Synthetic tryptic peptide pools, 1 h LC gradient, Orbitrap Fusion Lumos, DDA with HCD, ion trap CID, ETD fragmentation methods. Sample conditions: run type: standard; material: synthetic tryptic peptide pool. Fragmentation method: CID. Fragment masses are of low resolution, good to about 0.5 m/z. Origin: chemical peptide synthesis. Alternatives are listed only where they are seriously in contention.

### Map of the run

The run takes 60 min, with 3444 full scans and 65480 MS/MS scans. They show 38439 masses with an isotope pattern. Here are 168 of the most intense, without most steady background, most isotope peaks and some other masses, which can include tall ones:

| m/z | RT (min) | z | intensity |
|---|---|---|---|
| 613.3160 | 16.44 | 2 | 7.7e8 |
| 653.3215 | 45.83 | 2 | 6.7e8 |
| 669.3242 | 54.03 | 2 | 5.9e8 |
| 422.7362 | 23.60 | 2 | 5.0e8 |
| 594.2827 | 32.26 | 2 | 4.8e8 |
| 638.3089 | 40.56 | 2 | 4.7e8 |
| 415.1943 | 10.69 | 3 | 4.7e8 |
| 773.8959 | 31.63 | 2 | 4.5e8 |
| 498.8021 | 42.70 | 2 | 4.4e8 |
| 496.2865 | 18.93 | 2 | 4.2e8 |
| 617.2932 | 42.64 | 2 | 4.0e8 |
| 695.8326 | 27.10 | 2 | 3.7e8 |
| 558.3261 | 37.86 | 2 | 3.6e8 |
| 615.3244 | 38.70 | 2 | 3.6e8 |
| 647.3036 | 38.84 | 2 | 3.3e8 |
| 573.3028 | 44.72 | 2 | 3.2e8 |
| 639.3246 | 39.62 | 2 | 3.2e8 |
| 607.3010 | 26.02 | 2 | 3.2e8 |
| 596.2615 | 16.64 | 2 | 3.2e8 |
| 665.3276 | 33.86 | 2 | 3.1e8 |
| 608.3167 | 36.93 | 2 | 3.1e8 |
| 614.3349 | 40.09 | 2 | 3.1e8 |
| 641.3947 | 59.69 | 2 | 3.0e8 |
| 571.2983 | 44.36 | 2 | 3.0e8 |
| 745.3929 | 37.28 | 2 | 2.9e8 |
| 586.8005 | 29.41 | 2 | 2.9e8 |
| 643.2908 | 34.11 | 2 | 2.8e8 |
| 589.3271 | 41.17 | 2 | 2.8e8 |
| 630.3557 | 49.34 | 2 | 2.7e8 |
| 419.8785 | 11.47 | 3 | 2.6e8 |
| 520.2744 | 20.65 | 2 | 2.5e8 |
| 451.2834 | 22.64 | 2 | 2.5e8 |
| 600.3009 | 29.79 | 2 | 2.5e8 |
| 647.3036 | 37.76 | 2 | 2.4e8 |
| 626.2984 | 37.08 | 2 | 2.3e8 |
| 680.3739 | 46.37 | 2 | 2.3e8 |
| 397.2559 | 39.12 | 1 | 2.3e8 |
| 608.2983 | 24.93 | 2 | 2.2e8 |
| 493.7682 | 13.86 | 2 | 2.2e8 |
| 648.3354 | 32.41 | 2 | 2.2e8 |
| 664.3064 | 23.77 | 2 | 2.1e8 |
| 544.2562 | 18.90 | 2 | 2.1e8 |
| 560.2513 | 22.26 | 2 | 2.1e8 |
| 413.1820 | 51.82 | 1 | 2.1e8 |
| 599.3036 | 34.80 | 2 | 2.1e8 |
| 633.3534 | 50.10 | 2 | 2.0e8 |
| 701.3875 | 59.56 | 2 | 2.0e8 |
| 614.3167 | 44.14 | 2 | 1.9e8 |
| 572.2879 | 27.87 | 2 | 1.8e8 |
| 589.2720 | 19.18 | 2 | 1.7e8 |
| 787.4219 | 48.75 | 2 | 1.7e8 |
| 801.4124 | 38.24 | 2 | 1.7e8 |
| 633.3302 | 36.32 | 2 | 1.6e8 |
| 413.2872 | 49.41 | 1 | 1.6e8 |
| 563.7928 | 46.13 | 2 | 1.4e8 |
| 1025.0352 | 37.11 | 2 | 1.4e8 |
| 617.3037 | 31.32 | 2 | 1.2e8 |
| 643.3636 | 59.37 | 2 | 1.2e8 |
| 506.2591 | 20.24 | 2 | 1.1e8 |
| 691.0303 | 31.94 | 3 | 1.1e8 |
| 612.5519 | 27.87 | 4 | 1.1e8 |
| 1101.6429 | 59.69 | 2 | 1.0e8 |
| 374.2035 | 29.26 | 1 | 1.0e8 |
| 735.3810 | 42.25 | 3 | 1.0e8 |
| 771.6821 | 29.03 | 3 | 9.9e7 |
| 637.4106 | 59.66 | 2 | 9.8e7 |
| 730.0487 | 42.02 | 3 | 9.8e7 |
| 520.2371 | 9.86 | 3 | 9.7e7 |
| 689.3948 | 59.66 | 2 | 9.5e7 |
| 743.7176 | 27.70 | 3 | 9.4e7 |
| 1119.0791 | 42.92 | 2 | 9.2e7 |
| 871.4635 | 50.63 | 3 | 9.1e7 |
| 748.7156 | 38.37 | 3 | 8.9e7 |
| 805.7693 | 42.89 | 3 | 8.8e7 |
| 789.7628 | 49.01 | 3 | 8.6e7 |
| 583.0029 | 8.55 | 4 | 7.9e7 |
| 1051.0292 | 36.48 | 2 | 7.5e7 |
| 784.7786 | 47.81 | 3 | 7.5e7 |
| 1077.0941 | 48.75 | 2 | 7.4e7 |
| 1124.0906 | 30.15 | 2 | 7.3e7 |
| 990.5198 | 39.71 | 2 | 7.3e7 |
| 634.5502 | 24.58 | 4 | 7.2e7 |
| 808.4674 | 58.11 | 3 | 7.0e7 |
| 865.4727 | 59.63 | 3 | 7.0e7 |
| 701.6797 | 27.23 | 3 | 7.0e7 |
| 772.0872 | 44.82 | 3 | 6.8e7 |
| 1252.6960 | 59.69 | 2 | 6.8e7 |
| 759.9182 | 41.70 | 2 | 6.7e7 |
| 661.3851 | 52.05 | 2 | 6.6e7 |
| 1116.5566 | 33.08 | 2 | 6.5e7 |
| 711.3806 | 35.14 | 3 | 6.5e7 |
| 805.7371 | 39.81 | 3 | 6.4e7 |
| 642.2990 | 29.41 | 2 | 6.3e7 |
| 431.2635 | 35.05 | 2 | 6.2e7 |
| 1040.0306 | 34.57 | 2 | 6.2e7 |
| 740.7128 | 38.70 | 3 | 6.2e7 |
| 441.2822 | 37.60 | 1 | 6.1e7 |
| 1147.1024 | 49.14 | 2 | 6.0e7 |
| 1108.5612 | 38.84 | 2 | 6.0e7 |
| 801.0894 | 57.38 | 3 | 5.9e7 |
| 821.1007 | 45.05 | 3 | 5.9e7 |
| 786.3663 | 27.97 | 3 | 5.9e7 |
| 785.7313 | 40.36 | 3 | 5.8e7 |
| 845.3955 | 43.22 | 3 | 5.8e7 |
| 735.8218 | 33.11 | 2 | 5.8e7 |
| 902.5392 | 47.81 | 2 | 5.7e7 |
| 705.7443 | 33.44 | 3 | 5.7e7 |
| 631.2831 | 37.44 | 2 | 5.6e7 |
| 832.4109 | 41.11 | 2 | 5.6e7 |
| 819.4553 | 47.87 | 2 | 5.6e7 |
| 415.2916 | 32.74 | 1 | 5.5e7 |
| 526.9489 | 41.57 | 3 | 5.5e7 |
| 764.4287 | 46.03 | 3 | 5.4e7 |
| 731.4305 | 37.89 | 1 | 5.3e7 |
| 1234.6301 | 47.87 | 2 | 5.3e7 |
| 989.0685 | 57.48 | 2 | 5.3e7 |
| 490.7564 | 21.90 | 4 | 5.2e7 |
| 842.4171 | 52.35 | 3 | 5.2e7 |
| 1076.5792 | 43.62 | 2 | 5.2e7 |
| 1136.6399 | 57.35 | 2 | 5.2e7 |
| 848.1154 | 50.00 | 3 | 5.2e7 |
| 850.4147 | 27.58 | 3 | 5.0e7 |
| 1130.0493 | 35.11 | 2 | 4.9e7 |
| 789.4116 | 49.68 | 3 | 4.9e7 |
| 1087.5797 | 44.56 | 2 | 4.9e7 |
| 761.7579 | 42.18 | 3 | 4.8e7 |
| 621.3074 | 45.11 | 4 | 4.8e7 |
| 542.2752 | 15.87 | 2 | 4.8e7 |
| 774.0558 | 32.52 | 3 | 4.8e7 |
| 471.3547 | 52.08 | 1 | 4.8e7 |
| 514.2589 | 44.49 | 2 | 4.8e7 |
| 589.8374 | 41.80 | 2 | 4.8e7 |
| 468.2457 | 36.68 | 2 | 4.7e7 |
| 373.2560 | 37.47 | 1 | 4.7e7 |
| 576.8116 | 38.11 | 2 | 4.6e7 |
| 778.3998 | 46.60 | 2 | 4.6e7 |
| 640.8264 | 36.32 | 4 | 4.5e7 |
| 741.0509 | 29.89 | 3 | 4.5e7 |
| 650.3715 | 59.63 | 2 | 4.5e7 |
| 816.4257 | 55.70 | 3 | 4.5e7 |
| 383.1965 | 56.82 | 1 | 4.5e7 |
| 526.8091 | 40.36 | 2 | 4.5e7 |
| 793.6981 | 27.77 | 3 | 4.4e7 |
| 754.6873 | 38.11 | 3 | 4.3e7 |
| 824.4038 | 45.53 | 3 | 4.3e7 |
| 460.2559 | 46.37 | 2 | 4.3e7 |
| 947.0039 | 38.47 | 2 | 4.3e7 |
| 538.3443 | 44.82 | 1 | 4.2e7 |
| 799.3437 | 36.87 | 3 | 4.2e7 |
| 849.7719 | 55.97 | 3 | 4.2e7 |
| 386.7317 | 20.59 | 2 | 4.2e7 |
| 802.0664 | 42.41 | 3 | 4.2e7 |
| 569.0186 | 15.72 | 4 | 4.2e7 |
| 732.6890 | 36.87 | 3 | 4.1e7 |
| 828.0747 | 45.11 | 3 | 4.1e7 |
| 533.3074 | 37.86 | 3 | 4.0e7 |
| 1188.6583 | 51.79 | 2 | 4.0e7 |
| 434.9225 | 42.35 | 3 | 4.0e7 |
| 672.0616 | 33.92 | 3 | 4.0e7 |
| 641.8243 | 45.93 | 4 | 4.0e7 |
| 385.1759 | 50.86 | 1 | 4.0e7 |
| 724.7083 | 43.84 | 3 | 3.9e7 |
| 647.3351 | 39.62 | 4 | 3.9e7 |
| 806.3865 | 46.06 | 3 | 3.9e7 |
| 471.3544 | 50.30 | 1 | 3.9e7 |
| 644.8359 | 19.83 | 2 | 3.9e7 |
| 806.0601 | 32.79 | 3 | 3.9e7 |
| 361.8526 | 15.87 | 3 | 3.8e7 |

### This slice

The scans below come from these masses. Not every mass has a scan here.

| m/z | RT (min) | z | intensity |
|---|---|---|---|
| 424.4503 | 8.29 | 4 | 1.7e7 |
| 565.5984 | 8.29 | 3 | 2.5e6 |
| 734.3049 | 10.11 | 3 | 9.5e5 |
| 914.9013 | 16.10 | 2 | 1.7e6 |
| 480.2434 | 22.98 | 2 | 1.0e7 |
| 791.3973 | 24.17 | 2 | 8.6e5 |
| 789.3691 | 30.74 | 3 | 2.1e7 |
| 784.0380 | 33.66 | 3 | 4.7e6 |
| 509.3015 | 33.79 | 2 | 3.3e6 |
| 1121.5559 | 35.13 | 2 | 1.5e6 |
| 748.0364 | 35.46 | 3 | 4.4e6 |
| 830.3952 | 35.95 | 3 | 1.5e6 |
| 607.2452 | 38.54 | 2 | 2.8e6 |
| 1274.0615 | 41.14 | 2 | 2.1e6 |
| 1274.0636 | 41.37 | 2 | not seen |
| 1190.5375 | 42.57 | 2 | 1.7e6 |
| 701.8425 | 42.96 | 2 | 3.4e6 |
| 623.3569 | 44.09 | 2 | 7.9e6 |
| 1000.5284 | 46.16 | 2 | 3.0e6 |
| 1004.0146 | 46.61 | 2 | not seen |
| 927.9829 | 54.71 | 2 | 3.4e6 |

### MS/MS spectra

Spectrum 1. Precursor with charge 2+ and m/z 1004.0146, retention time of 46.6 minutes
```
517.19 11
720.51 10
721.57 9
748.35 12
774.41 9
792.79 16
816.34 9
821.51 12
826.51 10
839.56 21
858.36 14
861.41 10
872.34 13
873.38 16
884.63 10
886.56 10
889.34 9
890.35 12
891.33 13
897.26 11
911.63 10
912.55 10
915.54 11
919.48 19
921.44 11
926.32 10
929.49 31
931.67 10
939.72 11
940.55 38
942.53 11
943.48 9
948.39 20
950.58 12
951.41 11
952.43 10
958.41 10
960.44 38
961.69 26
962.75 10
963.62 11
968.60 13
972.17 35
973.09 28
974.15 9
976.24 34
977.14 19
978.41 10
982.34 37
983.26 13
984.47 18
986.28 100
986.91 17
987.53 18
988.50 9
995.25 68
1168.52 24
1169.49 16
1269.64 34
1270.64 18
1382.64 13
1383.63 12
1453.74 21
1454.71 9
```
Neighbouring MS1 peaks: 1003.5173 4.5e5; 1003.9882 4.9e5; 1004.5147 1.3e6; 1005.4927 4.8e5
What each peak is: 748.35 y6+, 861.41 y7+ +L, 948.39 y8+ +S, 1168.52 y10+ +YG, 1269.64 y11+ +T, 1382.64 y12+ +L, 1453.74 y13+ +A, 839.56 b8+, 720.51 b7-H2O+, 821.51 b8-H2O+, 995.25 precursor-H2O++, 1169.49 y10+ isotope, 1270.64 y11+ isotope, 1383.63 y12+ isotope, 1454.71 y13+ isotope
Best candidate: PLETLALTYGSLDEEDLK (90%)

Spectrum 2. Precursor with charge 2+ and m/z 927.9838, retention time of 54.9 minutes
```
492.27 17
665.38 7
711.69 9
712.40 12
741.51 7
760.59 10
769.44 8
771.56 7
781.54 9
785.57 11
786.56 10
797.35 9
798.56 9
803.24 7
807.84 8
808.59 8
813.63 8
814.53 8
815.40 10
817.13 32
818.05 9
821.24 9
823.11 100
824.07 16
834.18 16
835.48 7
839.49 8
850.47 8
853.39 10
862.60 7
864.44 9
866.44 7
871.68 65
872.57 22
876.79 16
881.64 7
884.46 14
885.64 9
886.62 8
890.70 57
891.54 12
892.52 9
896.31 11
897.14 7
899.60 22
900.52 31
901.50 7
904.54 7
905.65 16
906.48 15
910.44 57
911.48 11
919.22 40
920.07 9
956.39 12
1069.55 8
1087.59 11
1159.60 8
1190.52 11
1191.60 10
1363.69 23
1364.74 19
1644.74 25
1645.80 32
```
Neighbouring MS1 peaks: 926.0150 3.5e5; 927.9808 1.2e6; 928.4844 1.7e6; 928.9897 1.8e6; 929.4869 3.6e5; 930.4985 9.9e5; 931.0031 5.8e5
What each peak is: 492.27 y5+, 956.39 y9+, 1190.52 y11+ +PH, 1644.74 y15+, 823.11 y15++, 871.68 y16++ +P, 665.38 b6+, 899.60 b8+ +PH, 1159.60 b10+ +PY, 1363.69 b12+ +GF, 781.54 b14++ +PT, 817.13 b15++ +A, 890.70 b16++ +F, 862.60 y16-H2O++, 919.22 precursor-H2O++, 1191.60 y11+ isotope, 1364.74 b12+ isotope
Best candidate: LPPPLFPHPYGFPTAFG (99%)

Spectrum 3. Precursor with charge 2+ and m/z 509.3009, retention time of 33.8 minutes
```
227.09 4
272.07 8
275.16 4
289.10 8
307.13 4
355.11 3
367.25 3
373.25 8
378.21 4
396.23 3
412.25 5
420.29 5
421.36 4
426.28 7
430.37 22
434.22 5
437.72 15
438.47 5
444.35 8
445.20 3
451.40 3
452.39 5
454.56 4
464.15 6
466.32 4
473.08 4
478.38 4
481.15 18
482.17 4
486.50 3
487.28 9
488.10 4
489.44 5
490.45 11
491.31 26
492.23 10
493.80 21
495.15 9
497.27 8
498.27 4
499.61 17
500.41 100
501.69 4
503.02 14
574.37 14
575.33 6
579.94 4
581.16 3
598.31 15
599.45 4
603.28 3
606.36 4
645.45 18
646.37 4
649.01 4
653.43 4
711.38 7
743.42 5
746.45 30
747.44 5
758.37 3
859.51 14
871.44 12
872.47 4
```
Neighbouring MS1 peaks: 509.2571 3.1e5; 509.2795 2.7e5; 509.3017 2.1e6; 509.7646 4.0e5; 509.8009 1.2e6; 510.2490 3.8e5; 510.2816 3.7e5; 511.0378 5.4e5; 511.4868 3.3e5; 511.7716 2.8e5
What each peak is: 487.28 y4+, 574.37 y5+ +S, 746.45 y7+ +TA, 859.51 y8+ +L, 430.37 y8++, 272.07 b3+ +SAL, 444.35 b5+ +TA, 758.37 b8+ +SNL, 871.44 b9+ +L, 426.28 b5-H2O+, 373.25 b4+ or y3+, 645.45 y6+ or b7+, 500.41 precursor-H2O++, 488.10 y4+ isotope, 575.33 y5+ isotope, 747.44 y7+ isotope, 872.47 b9+ isotope
Best candidate: SALTASNLLK (99%)

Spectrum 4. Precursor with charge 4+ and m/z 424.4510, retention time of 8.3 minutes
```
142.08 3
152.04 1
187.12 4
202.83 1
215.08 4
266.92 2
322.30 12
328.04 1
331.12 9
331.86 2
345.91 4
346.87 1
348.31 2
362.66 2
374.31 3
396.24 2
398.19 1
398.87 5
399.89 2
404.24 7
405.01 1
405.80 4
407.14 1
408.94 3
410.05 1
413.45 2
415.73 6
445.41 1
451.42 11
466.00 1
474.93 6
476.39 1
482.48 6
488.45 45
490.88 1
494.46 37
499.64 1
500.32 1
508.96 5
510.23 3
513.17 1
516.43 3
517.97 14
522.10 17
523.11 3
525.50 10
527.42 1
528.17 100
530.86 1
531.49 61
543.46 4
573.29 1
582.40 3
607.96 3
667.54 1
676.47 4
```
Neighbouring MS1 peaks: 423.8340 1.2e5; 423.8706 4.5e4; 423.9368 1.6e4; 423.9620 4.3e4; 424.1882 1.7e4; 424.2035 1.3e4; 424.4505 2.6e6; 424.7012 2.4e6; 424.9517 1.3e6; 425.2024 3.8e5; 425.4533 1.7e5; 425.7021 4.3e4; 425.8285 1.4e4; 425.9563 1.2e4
What each peak is: 404.24 y3+ +PC(cam)K, 331.12 y5++ +EK, 474.93 y8++ +GTE, 543.46 y9++ +H, 607.96 y10++ +E, 676.47 y11++ +H, 451.42 y11+++, 494.46 y12+++ +E, 528.17 y13+++ +T, 215.08 b2+ +LT, 374.31 b6++, 517.97 b9++ +GTE, 522.10 y13-H2O+++, 187.12 a2+
Best candidate: LTEHEHGTEEKPC(cam)K (99%)

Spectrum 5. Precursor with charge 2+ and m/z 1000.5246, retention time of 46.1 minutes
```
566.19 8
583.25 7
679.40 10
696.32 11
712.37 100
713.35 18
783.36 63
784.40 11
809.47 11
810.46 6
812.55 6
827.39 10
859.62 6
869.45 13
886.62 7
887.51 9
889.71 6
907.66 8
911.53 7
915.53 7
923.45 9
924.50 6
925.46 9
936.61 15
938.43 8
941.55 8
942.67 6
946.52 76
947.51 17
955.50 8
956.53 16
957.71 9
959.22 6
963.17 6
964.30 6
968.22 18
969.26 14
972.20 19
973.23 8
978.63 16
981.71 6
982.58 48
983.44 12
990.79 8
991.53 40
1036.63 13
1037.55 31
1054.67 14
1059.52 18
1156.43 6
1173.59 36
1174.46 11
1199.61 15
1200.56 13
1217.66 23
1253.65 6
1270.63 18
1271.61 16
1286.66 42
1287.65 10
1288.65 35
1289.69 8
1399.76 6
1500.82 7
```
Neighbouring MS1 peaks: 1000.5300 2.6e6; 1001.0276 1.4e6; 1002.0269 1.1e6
What each peak is: 712.37 y7+, 783.36 y8+ +A, 946.52 y9+ +Y, 1059.52 y10+ +I, 1173.59 y11+ +N, 1286.66 y12+ +L, 1399.76 y13+ +I, 1500.82 y14+ +T, 936.61 y17++ +EEL, 827.39 b7+, 941.55 b8+ +N, 1054.67 b9+ +I, 1217.66 b10+ +Y, 1288.65 b11+ +A, 583.25 b5-H2O+, 696.32 b6-H2O+, 809.47 b7-H2O+, 923.45 b8-H2O+, 1036.63 b9-H2O+, 1037.55 b9-NH3+, 1199.61 b10-H2O+, 1270.63 b11-H2O+, 991.53 precursor-H2O++, 713.35 y7+ isotope, 784.40 y8+ isotope, 942.67 b8+ isotope, 947.51 y9+ isotope, 1174.46 y11+ isotope, 1287.65 y12+ isotope, 1289.69 b11+ isotope
Best candidate: QEELTILNIYAPNTGAPR (99%)

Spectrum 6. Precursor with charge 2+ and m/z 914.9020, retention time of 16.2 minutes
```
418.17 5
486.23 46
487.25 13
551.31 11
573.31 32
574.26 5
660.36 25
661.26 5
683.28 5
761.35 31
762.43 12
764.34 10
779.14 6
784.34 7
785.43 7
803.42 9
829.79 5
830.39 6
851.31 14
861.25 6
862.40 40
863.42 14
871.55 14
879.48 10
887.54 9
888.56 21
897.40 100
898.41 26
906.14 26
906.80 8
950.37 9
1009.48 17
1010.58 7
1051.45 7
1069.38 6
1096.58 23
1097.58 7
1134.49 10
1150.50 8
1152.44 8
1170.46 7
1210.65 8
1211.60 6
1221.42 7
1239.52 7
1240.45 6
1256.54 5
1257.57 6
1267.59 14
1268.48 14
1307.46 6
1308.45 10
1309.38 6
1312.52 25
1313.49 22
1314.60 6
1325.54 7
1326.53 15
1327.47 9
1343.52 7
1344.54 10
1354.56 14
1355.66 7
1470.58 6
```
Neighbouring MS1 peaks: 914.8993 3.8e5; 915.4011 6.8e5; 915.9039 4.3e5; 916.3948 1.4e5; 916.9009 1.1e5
What each peak is: 486.23 y4+, 573.31 y5+ +S, 660.36 y6+ +S, 761.35 y7+ +T, 862.40 y8+ +T, 1009.48 y9+ +F, 1096.58 y10+ +S, 1210.65 y11+ +N, 1267.59 y12+ +G, 1354.56 y13+ +S, 1256.54 b13+, 1343.52 b14+ +S, 950.37 b10-NH3+, 1051.45 b11-NH3+, 1152.44 b12-NH3+, 1239.52 b13-NH3+, 1325.54 b14-H2O+, 1326.53 b14-NH3+, 906.14 precursor-H2O++, 487.25 y4+ isotope, 574.26 y5+ isotope, 661.26 y6+ isotope, 762.43 y7+ isotope, 863.42 y8+ isotope, 1010.58 y9+ isotope, 1097.58 y10+ isotope, 1211.60 y11+ isotope, 1240.45 b13-NH3+ isotope, 1327.47 b14-NH3+ isotope, 1355.66 y13+ isotope
Best candidate: GNTSDSGNSFTTSSPQNK (99%)

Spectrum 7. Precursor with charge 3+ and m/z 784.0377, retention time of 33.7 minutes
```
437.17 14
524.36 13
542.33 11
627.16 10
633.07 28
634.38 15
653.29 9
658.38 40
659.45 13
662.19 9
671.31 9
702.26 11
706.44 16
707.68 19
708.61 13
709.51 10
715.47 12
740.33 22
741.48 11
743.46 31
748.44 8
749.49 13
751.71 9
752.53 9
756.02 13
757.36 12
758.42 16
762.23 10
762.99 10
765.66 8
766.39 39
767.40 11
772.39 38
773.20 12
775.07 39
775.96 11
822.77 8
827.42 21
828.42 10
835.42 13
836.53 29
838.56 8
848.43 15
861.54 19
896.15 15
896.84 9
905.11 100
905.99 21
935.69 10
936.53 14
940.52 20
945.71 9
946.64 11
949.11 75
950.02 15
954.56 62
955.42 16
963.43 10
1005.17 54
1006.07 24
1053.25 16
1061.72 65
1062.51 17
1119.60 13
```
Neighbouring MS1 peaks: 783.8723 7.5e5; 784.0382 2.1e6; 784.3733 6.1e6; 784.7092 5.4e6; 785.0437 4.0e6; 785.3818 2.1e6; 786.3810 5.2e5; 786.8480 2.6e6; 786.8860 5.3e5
What each peak is: 706.44 y6+, 835.42 y7+ +E, 963.43 y8+ +Q, 861.54 y15++, 905.11 y16++ +S, 954.56 y17++ +V, 1005.17 y18++ +T, 1061.72 y19++ +L, 542.33 b5+, 758.42 b14++, 822.77 b15++ +E, 936.53 b17++ +NL, 524.36 b5-H2O+
Best candidate: IDLTVSSDHFSGQQENLNSMK (90%)

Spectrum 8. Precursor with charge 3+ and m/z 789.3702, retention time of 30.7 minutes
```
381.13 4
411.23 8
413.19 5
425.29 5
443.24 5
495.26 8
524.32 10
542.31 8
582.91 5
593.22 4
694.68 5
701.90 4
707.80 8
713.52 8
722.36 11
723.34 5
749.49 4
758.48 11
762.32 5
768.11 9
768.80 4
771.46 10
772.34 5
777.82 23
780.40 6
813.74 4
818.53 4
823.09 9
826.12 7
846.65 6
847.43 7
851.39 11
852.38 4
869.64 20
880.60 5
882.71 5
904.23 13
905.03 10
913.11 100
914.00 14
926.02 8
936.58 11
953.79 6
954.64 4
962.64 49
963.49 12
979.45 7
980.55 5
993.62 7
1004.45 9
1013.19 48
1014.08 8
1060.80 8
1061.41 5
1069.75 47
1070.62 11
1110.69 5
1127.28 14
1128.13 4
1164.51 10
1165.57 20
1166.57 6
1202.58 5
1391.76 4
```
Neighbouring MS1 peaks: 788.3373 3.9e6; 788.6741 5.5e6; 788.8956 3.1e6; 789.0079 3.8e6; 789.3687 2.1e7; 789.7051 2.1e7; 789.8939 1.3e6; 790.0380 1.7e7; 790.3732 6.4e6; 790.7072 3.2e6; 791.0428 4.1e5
Compared with scan 7, this peptide measures about 16.00 Da heavier. Shared peaks include scan 7's b5+, b14++, b15++ and b17++. Shifted by that mass, divided by the ion's charge: scan 7's y6+ to 722.36, y7+ to 851.39, y8+ to 979.45, y15++ to 869.64, y16++ to 913.11.
What each peak is: 381.13 y3+ +SM(ox)K, 495.26 y4+ +N, 722.36 y6+ +NL, 851.39 y7+ +E, 979.45 y8+ +Q, 1164.51 y10+ +GQ, 582.91 y10++, 768.11 y13++ +HFS, 826.12 y14++ +D, 869.64 y15++ +S, 913.11 y16++ +S, 962.64 y17++ +V, 1013.19 y18++ +T, 1069.75 y19++ +L, 713.52 y19+++, 1127.28 y20++ +D, 443.24 b4+, 542.31 b5+ +V, 1202.58 b11+, 758.48 b14++ +GQQ, 823.09 b15++ +E, 936.58 b17++ +NL, 993.62 b18++ +N, 1110.69 b20++ +SM(ox), 425.29 b4-H2O+, 524.32 b5-H2O+, 904.23 y16-H2O++ or y16-NH3++, 1004.45 y18-NH3++ or y18-H2O++, 723.34 y6+ isotope, 852.38 y7+ isotope, 980.55 y8+ isotope
Best candidate: IDLTVSSDHFSGQQENLNSM(ox)K (99%)

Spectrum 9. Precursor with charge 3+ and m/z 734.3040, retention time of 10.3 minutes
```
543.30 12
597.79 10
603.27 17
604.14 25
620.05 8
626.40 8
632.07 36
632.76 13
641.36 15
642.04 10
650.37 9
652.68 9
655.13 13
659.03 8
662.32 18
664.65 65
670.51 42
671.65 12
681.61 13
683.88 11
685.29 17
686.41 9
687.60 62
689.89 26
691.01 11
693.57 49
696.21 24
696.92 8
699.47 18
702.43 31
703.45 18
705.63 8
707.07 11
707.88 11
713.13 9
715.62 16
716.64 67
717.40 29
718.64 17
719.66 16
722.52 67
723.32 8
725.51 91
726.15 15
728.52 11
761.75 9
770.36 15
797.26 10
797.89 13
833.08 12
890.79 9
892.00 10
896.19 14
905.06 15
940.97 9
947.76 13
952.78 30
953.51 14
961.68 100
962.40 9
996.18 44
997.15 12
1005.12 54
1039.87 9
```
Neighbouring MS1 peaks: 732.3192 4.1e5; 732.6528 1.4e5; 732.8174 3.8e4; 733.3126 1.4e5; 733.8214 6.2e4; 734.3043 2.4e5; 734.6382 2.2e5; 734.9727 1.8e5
What each peak is: 770.36 y15++, 892.00 y17++ +KD, 662.32 b6+, 543.30 b10++, 664.65 b12++ +NQ, 797.26 b14++ +EH, 905.06 b17++ +ASG, 961.68 b18++ +I, 1005.12 b19++ +S, 670.51 b19+++
Best candidate: DTSDKDGNHDNQEHASGISSS (99%)

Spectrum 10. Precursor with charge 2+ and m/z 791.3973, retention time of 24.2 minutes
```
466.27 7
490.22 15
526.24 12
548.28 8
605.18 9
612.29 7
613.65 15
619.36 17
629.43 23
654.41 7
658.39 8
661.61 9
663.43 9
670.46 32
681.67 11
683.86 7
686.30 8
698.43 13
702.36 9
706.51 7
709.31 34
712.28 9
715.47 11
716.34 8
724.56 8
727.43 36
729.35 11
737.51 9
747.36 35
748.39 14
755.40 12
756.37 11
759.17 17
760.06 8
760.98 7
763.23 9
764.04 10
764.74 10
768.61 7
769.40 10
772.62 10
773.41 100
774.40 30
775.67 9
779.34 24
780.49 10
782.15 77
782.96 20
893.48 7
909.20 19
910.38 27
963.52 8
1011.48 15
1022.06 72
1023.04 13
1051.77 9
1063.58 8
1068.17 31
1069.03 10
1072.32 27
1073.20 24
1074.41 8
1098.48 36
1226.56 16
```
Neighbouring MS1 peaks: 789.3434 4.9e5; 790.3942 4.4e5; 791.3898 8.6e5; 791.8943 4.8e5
What each peak is: 490.22 y4+, 619.36 y5+ +E, 747.36 y6+ +Q, 910.38 y7+ +Y, 1011.48 y8+ +T, 1098.48 y9+ +S, 1226.56 y10+ +Q, 670.46 y11++ +I, 963.52 b8+, 729.35 y6-H2O+, 893.48 y7-NH3+, 466.27 b4-H2O+, 654.41 b6-H2O+, 782.15 precursor-H2O++, 748.39 y6+ isotope
Best candidate: EIIQSTYQETQNK (90%)

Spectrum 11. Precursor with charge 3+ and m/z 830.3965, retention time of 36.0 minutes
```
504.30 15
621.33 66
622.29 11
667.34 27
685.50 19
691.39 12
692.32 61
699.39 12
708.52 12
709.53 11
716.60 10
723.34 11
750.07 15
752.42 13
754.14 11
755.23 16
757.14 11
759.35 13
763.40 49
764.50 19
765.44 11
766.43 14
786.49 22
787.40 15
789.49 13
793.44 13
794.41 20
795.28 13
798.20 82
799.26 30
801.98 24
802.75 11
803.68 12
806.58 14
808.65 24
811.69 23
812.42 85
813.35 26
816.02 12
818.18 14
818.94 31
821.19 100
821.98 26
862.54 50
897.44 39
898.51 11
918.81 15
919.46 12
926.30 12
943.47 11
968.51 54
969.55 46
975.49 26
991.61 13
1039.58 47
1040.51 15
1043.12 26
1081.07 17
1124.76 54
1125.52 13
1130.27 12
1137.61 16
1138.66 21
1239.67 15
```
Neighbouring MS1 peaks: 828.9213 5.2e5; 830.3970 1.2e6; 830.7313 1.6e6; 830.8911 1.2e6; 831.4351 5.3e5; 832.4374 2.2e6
What each peak is: 691.39 y6+, 943.47 y8+ +HD, 621.33 y11++ +NAL, 798.20 y14++ +SHE, 862.54 y15++ +E, 1043.12 y18++ +FTL, 1124.76 y19++ +Y, 766.43 b6+
Best candidate: QIYFTLESHENALHDAEIAC(cam)K (99%)

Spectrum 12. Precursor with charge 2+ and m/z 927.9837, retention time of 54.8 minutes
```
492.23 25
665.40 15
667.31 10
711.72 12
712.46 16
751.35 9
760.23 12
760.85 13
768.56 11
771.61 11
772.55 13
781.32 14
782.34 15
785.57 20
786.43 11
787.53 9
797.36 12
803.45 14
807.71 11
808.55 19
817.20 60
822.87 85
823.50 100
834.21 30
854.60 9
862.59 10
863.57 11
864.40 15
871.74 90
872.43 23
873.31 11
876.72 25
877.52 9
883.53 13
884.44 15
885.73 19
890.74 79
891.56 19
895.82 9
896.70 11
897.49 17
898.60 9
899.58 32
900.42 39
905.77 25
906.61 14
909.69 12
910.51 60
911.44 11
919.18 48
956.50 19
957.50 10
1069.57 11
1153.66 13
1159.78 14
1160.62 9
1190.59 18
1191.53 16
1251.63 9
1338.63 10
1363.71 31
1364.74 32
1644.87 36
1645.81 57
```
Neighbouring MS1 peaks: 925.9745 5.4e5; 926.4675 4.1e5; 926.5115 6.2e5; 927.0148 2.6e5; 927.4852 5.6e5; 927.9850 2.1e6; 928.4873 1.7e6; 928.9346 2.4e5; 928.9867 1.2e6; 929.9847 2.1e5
The same precursor as scan 2 and at about the same time. Shared peaks include scan 2's b15++, b16++, y5+, y9+, y11+, y15+, y15++ and y16++.
What each peak is: 492.23 y5+, 956.50 y9+, 1190.59 y11+ +PH, 1644.87 y15+, 822.87 y15++, 871.74 y16++ +P, 665.40 b6+, 899.58 b8+ +PH, 1159.78 b10+ +PY, 1363.71 b12+ +GF, 817.20 b15++ +PTA, 890.74 b16++ +F, 919.18 precursor-H2O++, 957.50 y9+ isotope, 1160.62 b10+ isotope, 1191.53 y11+ isotope, 1364.74 b12+ isotope
Best candidate: LPPPLFPHPYGFPTAFG (99%)

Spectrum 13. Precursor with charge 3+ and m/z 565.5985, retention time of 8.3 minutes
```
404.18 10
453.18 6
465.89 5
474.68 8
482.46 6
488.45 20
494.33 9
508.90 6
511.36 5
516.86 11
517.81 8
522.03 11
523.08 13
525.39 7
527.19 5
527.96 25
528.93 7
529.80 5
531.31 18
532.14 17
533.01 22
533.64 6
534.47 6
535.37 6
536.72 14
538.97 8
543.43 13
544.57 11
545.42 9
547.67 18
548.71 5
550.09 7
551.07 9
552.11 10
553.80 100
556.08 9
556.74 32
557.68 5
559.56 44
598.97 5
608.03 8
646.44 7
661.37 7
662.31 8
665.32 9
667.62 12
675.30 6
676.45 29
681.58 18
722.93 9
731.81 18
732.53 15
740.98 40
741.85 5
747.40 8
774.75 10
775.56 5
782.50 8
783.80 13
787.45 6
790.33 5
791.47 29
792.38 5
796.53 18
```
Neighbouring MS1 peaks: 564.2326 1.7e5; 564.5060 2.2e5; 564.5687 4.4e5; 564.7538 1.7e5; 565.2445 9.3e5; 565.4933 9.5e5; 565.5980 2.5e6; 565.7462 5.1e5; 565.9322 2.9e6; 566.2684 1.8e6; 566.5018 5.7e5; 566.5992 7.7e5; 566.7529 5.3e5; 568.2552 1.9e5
Same neutral mass as scan 4, in a different charge state and at about the same time. The peaks in common include that scan's y3+, y8++, y9++, y10++ and y11++.
What each peak is: 404.18 y3+ +PC(cam)K, 661.37 y5+ +EK, 790.33 y6+ +E, 474.68 y8++ +GT, 543.43 y9++ +H, 608.03 y10++ +E, 676.45 y11++ +H, 740.98 y12++ +E, 791.47 y13++ +T, 747.40 b6+, 774.75 b13++, 559.56 precursor-H2O+++
Best candidate: LTEHEHGTEEKPC(cam)K (99%)

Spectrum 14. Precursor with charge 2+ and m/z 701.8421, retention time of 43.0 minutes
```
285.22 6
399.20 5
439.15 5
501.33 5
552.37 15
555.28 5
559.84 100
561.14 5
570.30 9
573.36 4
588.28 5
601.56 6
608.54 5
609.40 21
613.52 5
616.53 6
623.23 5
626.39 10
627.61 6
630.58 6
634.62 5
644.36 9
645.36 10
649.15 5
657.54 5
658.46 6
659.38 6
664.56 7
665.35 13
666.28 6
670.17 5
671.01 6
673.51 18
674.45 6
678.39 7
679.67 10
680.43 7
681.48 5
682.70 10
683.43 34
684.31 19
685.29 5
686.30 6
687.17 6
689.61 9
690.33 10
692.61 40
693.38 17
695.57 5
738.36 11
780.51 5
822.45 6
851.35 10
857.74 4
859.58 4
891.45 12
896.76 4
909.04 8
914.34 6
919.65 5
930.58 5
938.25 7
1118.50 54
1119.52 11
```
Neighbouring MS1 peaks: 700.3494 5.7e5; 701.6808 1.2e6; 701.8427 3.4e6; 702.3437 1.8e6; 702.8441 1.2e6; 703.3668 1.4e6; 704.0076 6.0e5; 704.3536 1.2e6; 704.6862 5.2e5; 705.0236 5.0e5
What each peak is: 623.23 y4+, 738.36 y5+ +D, 851.35 y6+ +L, 1118.50 y9+ +PGL, 559.84 y9++, 609.40 y10++ +V, 673.51 y11++ +Q, 285.22 b3+ +GQV, 439.15 b5+ +PG, 552.37 b6+ +L, 665.35 b7+ +L, 780.51 b8+ +D, 692.61 precursor-H2O++, 666.28 b7+ isotope, 1119.52 y9+ isotope
Best candidate: GQVPGLLDWDM(ox)R (99%)

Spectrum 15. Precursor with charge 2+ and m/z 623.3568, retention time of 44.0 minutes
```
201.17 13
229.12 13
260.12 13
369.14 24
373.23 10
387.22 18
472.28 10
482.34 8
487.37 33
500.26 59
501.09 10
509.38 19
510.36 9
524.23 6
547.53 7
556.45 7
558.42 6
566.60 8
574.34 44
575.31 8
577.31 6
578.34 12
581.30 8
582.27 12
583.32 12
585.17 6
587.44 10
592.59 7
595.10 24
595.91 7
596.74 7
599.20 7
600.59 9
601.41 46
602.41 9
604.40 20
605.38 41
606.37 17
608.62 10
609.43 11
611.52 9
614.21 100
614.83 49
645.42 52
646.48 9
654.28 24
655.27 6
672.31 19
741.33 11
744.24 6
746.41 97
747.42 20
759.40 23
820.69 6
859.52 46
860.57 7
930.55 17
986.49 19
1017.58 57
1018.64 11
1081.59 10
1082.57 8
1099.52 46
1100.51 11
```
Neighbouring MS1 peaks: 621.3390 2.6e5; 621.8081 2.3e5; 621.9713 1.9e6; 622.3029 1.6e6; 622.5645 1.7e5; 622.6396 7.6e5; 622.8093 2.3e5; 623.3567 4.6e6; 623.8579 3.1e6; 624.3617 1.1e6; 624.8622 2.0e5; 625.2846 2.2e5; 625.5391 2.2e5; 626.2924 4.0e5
Against scan 3, the neutral mass is about 228.11 Da heavier. Shared peaks include scan 3's y4+, y5+, y7+ and y8+. Shifted by that mass: scan 3's b3+ to 500.26 (b5+ here), b5+ to 672.31 (b7+ here), b8+ to 986.49 (b10+ here), b9+ to 1099.52 (b11+ here).
What each peak is: 260.12 y2+ +LK, 373.23 y3+ +L, 487.37 y4+ +N, 574.34 y5+ +S, 645.42 y6+ +A, 746.41 y7+ +T, 859.52 y8+ +L, 930.55 y9+ +A, 1017.58 y10+ +S, 509.38 y10++, 229.12 b2+ +DI, 387.22 b4+ +SA, 500.26 b5+ +L, 601.41 b6+ +T, 672.31 b7+ +A, 759.40 b8+ +S, 986.49 b10+ +NL, 1099.52 b11+ +L, 556.45 y5-H2O+, 369.14 b4-H2O+, 482.34 b5-H2O+, 654.28 b7-H2O+, 741.33 b8-H2O+, 1081.59 b11-H2O+, 201.17 a2+, 472.28 a5+, 614.21 precursor-H2O++, 501.09 b5+ isotope, 575.31 y5+ isotope, 602.41 b6+ isotope, 646.48 y6+ isotope, 655.27 b7-H2O+ isotope, 747.42 y7+ isotope, 860.57 y8+ isotope, 1018.64 y10+ isotope, 1100.51 b11+ isotope
Best candidate: DISALTASNLLK (99%)

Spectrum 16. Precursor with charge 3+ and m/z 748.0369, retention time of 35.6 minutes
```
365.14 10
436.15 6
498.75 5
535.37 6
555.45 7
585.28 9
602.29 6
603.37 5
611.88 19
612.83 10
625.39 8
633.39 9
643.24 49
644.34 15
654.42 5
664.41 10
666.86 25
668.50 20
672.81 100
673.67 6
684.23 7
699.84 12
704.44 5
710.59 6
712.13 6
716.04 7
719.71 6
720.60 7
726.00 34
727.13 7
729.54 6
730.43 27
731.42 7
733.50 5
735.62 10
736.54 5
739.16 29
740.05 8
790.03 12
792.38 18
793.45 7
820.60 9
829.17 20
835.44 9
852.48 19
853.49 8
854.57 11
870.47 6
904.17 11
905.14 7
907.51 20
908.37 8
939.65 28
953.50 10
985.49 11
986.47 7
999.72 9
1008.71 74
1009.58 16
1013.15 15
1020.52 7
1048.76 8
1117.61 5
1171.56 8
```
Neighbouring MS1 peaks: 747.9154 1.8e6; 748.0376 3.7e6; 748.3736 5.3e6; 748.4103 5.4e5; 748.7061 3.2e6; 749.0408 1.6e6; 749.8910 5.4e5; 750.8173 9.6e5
What each peak is: 365.14 y3+ +FAK, 436.15 y4+ +A, 535.37 y5+ +V, 664.41 y6+ +E, 735.62 y7+ +A, 792.38 y8+ +G, 907.51 y9+ +D, 1020.52 y10+ +L, 654.42 y13++ +SAE, 712.13 y14++ +D, 1008.71 y20++, 672.81 y20+++, 733.50 b7+, 820.60 b8+ +S, 611.88 b12++, 668.50 b13++ +L, 726.00 b14++ +D, 790.03 b16++ +GA, 854.57 b17++ +E, 904.17 b18++ +V, 939.65 b19++ +A, 1013.15 b20++ +F, 1048.76 b21++ +A, 999.72 y20-H2O++, 736.54 y7+ isotope, 793.45 y8+ isotope, 908.37 y9+ isotope
Best candidate: LLPSANHSDSAELDGAEVAFAK (99%)

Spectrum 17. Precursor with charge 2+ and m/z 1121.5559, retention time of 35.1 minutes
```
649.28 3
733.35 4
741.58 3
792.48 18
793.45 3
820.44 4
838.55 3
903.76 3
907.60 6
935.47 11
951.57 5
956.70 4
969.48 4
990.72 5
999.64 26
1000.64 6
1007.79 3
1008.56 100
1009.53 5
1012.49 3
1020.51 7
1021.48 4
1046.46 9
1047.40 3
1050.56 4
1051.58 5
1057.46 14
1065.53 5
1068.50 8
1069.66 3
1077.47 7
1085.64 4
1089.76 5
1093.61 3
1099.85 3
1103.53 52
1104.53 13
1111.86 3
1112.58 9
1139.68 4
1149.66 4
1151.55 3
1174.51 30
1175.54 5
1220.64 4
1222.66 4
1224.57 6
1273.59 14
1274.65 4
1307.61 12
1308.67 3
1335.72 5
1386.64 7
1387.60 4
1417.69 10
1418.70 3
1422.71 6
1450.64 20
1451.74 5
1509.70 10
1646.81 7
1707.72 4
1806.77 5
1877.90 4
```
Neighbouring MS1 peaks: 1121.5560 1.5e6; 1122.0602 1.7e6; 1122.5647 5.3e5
The same neutral mass as scan 16, at another charge and at about the same time. Shared peaks include scan 16's b7+, b8+, y8+, y10+ and y20++.
What each peak is: 792.48 y8+, 1020.51 y10+ +LD, 1149.66 y11+ +E, 1220.64 y12+ +A, 1307.61 y13+ +S, 1509.70 y15+ +SD, 1646.81 y16+ +H, 1008.56 y20++, 733.35 b7+, 820.44 b8+ +S, 935.47 b9+ +D, 1093.61 b11+ +SA, 1222.66 b12+ +E, 1335.72 b13+ +L, 1450.64 b14+ +D, 1707.72 b17+ +GAE, 1806.77 b18+ +V, 1877.90 b19+ +A, 999.64 y20-H2O++, 1112.58 precursor-H2O++, 793.45 y8+ isotope, 1021.48 y10+ isotope, 1308.67 y13+ isotope, 1451.74 b14+ isotope
Best candidate: LLPSANHSDSAELDGAEVAFAK (99%)

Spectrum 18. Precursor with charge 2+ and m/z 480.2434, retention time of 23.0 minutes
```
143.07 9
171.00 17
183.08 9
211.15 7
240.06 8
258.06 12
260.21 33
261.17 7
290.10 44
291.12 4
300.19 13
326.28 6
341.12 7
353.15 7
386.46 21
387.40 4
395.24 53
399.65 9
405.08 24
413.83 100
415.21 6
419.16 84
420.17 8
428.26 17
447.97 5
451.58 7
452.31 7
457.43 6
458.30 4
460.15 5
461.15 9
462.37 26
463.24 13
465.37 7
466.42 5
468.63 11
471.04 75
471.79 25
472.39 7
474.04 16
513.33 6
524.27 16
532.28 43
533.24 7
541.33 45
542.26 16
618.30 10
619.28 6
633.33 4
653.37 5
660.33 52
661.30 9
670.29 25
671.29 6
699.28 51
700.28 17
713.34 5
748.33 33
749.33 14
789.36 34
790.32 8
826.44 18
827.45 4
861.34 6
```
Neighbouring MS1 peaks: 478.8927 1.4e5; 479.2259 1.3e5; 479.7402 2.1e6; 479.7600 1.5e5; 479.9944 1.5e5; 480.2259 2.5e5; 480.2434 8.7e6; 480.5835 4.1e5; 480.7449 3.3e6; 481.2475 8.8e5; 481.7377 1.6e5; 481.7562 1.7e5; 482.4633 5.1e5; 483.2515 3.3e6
What each peak is: 290.10 y2+ +RD, 419.16 y3+ +E, 532.28 y4+ +I, 660.33 y5+ +Q, 789.36 y6+ +E, 395.24 y6++, 171.00 b2+ +GL, 300.19 b3+ +E, 428.26 b4+ +Q, 541.33 b5+ +I, 670.29 b6+ +E, 826.44 b7+ +R, 413.83 b7++, 524.27 b5-NH3+, 653.37 b6-NH3+, 143.07 a2+, 513.33 a5+, 471.04 precursor-H2O++, 420.17 y3+ isotope, 533.24 y4+ isotope, 542.26 b5+ isotope, 661.30 y5+ isotope, 671.29 b6+ isotope, 790.32 y6+ isotope, 827.45 b7+ isotope
Best candidate: GLEQIERD (99%)

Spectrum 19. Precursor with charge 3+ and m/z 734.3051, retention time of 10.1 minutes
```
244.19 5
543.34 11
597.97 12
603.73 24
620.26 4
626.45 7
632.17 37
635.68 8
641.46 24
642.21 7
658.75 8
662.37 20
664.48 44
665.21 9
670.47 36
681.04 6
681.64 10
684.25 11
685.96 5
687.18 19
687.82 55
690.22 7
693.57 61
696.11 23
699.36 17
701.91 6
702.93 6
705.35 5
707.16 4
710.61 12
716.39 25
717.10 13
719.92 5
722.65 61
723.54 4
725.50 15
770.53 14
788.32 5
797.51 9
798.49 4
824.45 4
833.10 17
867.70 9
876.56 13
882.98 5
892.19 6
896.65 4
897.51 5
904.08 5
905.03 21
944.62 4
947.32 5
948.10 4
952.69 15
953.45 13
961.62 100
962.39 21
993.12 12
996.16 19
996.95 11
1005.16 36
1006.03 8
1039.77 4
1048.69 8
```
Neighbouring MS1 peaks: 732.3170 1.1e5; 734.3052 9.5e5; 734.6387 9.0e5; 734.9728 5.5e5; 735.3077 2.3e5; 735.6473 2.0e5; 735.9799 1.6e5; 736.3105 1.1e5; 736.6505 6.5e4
Same precursor as scan 9 and at about the same time. The peaks in common include that scan's b12++, b14++, b17++, b18++, b19++, b19+++, y15++ and y17++.
What each peak is: 770.53 y15++, 892.19 y17++ +KD, 993.12 y19++ +SD, 696.11 y20+++ +T, 543.34 b10++, 664.48 b12++ +NQ, 797.51 b14++ +EH, 876.56 b16++ +AS, 905.03 b17++ +G, 603.73 b17+++, 961.62 b18++ +I, 641.46 b18+++, 1005.16 b19++ +S, 670.47 b19+++, 1048.69 b20++ +S, 788.32 b14-H2O++, 996.16 b19-H2O++, 662.37 b6+ or y19+++, 833.10 b15++ or b8+
Best candidate: DTSDKDGNHDNQEHASGISSS (99%)

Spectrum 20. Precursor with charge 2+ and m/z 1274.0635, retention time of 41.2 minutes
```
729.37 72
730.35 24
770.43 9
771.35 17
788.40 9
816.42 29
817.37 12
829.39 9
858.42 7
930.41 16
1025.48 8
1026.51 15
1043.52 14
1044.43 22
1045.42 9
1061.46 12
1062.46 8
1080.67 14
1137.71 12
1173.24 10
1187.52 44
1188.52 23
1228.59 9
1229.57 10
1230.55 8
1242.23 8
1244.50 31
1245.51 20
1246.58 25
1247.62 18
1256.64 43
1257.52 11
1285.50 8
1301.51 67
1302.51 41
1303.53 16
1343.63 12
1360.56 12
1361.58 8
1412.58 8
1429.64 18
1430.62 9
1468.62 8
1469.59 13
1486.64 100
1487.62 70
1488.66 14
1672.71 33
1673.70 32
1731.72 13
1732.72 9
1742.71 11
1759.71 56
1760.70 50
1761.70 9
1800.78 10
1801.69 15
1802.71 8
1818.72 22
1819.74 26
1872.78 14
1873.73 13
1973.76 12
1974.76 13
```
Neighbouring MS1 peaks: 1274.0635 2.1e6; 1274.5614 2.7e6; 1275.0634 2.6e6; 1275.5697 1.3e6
What each peak is: 729.37 y7+, 816.42 y8+ +S, 930.41 y9+ +N, 1187.52 y11+ +PC(cam), 1244.50 y12+ +G, 1301.51 y13+ +G, 1429.64 y14+ +Q, 1486.64 y15+ +G, 1672.71 y16+ +W, 1759.71 y17+ +S, 1872.78 y18+ +L, 1973.76 y19+ +T, 1080.67 y20++ +W, 1137.71 y21++ +N, 1173.24 y22++ +A, 788.40 b7+, 1061.46 b9+ +SW, 1246.58 b11+ +GQ, 1360.56 b13+ +GG, 1731.72 b16+ +PC(cam)N, 1818.72 b17+ +S, 1412.58 y14-NH3+, 1468.62 y15-H2O+, 1469.59 y15-NH3+, 1742.71 y17-NH3+, 770.43 b7-H2O+, 771.35 b7-NH3+, 858.42 b8-NH3+, 1043.52 b9-H2O+, 1044.43 b9-NH3+, 1228.59 b11-H2O+, 1229.57 b11-NH3+, 1285.50 b12-H2O+, 1343.63 b13-NH3+, 1800.78 b17-H2O+, 1801.69 b17-NH3+, 730.35 y7+ isotope, 817.37 y8+ isotope, 1045.42 b9-NH3+ isotope, 1062.46 b9+ isotope, 1188.52 y11+ isotope, 1230.55 b11-NH3+ isotope, 1245.51 y12+ isotope, 1247.62 b11+ isotope, 1302.51 y13+ isotope, 1361.58 b13+ isotope, 1430.62 y14+ isotope, 1487.62 y15+ isotope, 1673.70 y16+ isotope, 1732.72 b16+ isotope, 1760.70 y17+ isotope, 1802.71 b17-NH3+ isotope, 1819.74 b17+ isotope, 1873.73 y18+ isotope, 1974.76 y19+ isotope
Best candidate: MAANWTLSWGQGGPC(cam)NSPGSDTPR (99%)

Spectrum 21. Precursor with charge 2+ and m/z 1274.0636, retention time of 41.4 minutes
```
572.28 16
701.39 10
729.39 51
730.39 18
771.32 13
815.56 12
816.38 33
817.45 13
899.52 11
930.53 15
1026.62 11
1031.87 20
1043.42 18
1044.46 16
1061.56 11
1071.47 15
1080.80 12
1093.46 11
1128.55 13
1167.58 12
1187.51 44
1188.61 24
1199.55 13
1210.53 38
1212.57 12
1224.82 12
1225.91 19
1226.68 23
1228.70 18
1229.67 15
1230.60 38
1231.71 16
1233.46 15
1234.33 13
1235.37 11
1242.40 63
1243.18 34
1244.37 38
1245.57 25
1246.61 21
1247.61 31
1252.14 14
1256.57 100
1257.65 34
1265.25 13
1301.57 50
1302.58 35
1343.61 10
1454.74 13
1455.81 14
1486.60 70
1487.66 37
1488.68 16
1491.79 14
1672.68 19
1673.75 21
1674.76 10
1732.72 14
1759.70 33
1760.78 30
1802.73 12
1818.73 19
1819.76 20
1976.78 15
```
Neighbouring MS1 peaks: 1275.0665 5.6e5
Same precursor as scan 20 and at about the same time. The peaks in common include that scan's y8+, y9+, y11+, y12+, y13+, y15+, y16+ and y17+.
What each peak is: 729.39 y7+, 816.38 y8+ +S, 930.53 y9+ +N, 1187.51 y11+ +PC(cam), 1244.37 y12+ +G, 1301.57 y13+ +G, 1486.60 y15+ +GQ, 1672.68 y16+ +W, 1759.70 y17+ +S, 1061.56 b9+, 1246.61 b11+ +GQ, 1818.73 b17+, 1199.55 y23-H2O++, 771.32 b7-NH3+, 1043.42 b9-H2O+, 1228.70 b11-H2O+, 1343.61 b13-NH3+, 1265.25 precursor-H2O++, 730.39 y7+ isotope, 817.45 y8+ isotope, 1188.61 y11+ isotope, 1229.67 b11-H2O+ isotope, 1302.58 y13+ isotope, 1487.66 y15+ isotope, 1673.75 y16+ isotope, 1760.78 y17+ isotope, 1819.76 b17+ isotope
Best candidate: MAANWTLSWGQGGPC(cam)NSPGSDTPR (90%)

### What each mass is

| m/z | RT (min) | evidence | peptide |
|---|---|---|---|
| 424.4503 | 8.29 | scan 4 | LTEHEHGTEEKPC(cam)K |
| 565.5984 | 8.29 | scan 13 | LTEHEHGTEEKPC(cam)K |
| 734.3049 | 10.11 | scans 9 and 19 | DTSDKDGNHDNQEHASGISSS |
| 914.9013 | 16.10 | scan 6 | GNTSDSGNSFTTSSPQNK |
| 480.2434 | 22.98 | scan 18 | GLEQIERD |
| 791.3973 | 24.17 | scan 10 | EIIQSTYQETQNK |
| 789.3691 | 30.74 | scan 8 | IDLTVSSDHFSGQQENLNSM(ox)K |
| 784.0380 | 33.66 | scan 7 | IDLTVSSDHFSGQQENLNSMK |
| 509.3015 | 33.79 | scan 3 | SALTASNLLK |
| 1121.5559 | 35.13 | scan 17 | LLPSANHSDSAELDGAEVAFAK |
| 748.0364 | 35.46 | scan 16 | LLPSANHSDSAELDGAEVAFAK |
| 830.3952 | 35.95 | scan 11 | QIYFTLESHENALHDAEIAC(cam)K |
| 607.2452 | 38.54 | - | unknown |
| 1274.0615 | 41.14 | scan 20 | MAANWTLSWGQGGPC(cam)NSPGSDTPR |
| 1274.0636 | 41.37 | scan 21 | MAANWTLSWGQGGPC(cam)NSPGSDTPR |
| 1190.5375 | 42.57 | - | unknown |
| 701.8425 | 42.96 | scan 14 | GQVPGLLDWDM(ox)R |
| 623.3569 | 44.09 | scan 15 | DISALTASNLLK |
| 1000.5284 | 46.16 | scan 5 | QEELTILNIYAPNTGAPR |
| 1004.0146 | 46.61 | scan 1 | PLETLALTYGSLDEEDLK |
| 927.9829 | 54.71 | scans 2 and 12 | LPPPLFPHPYGFPTAFG |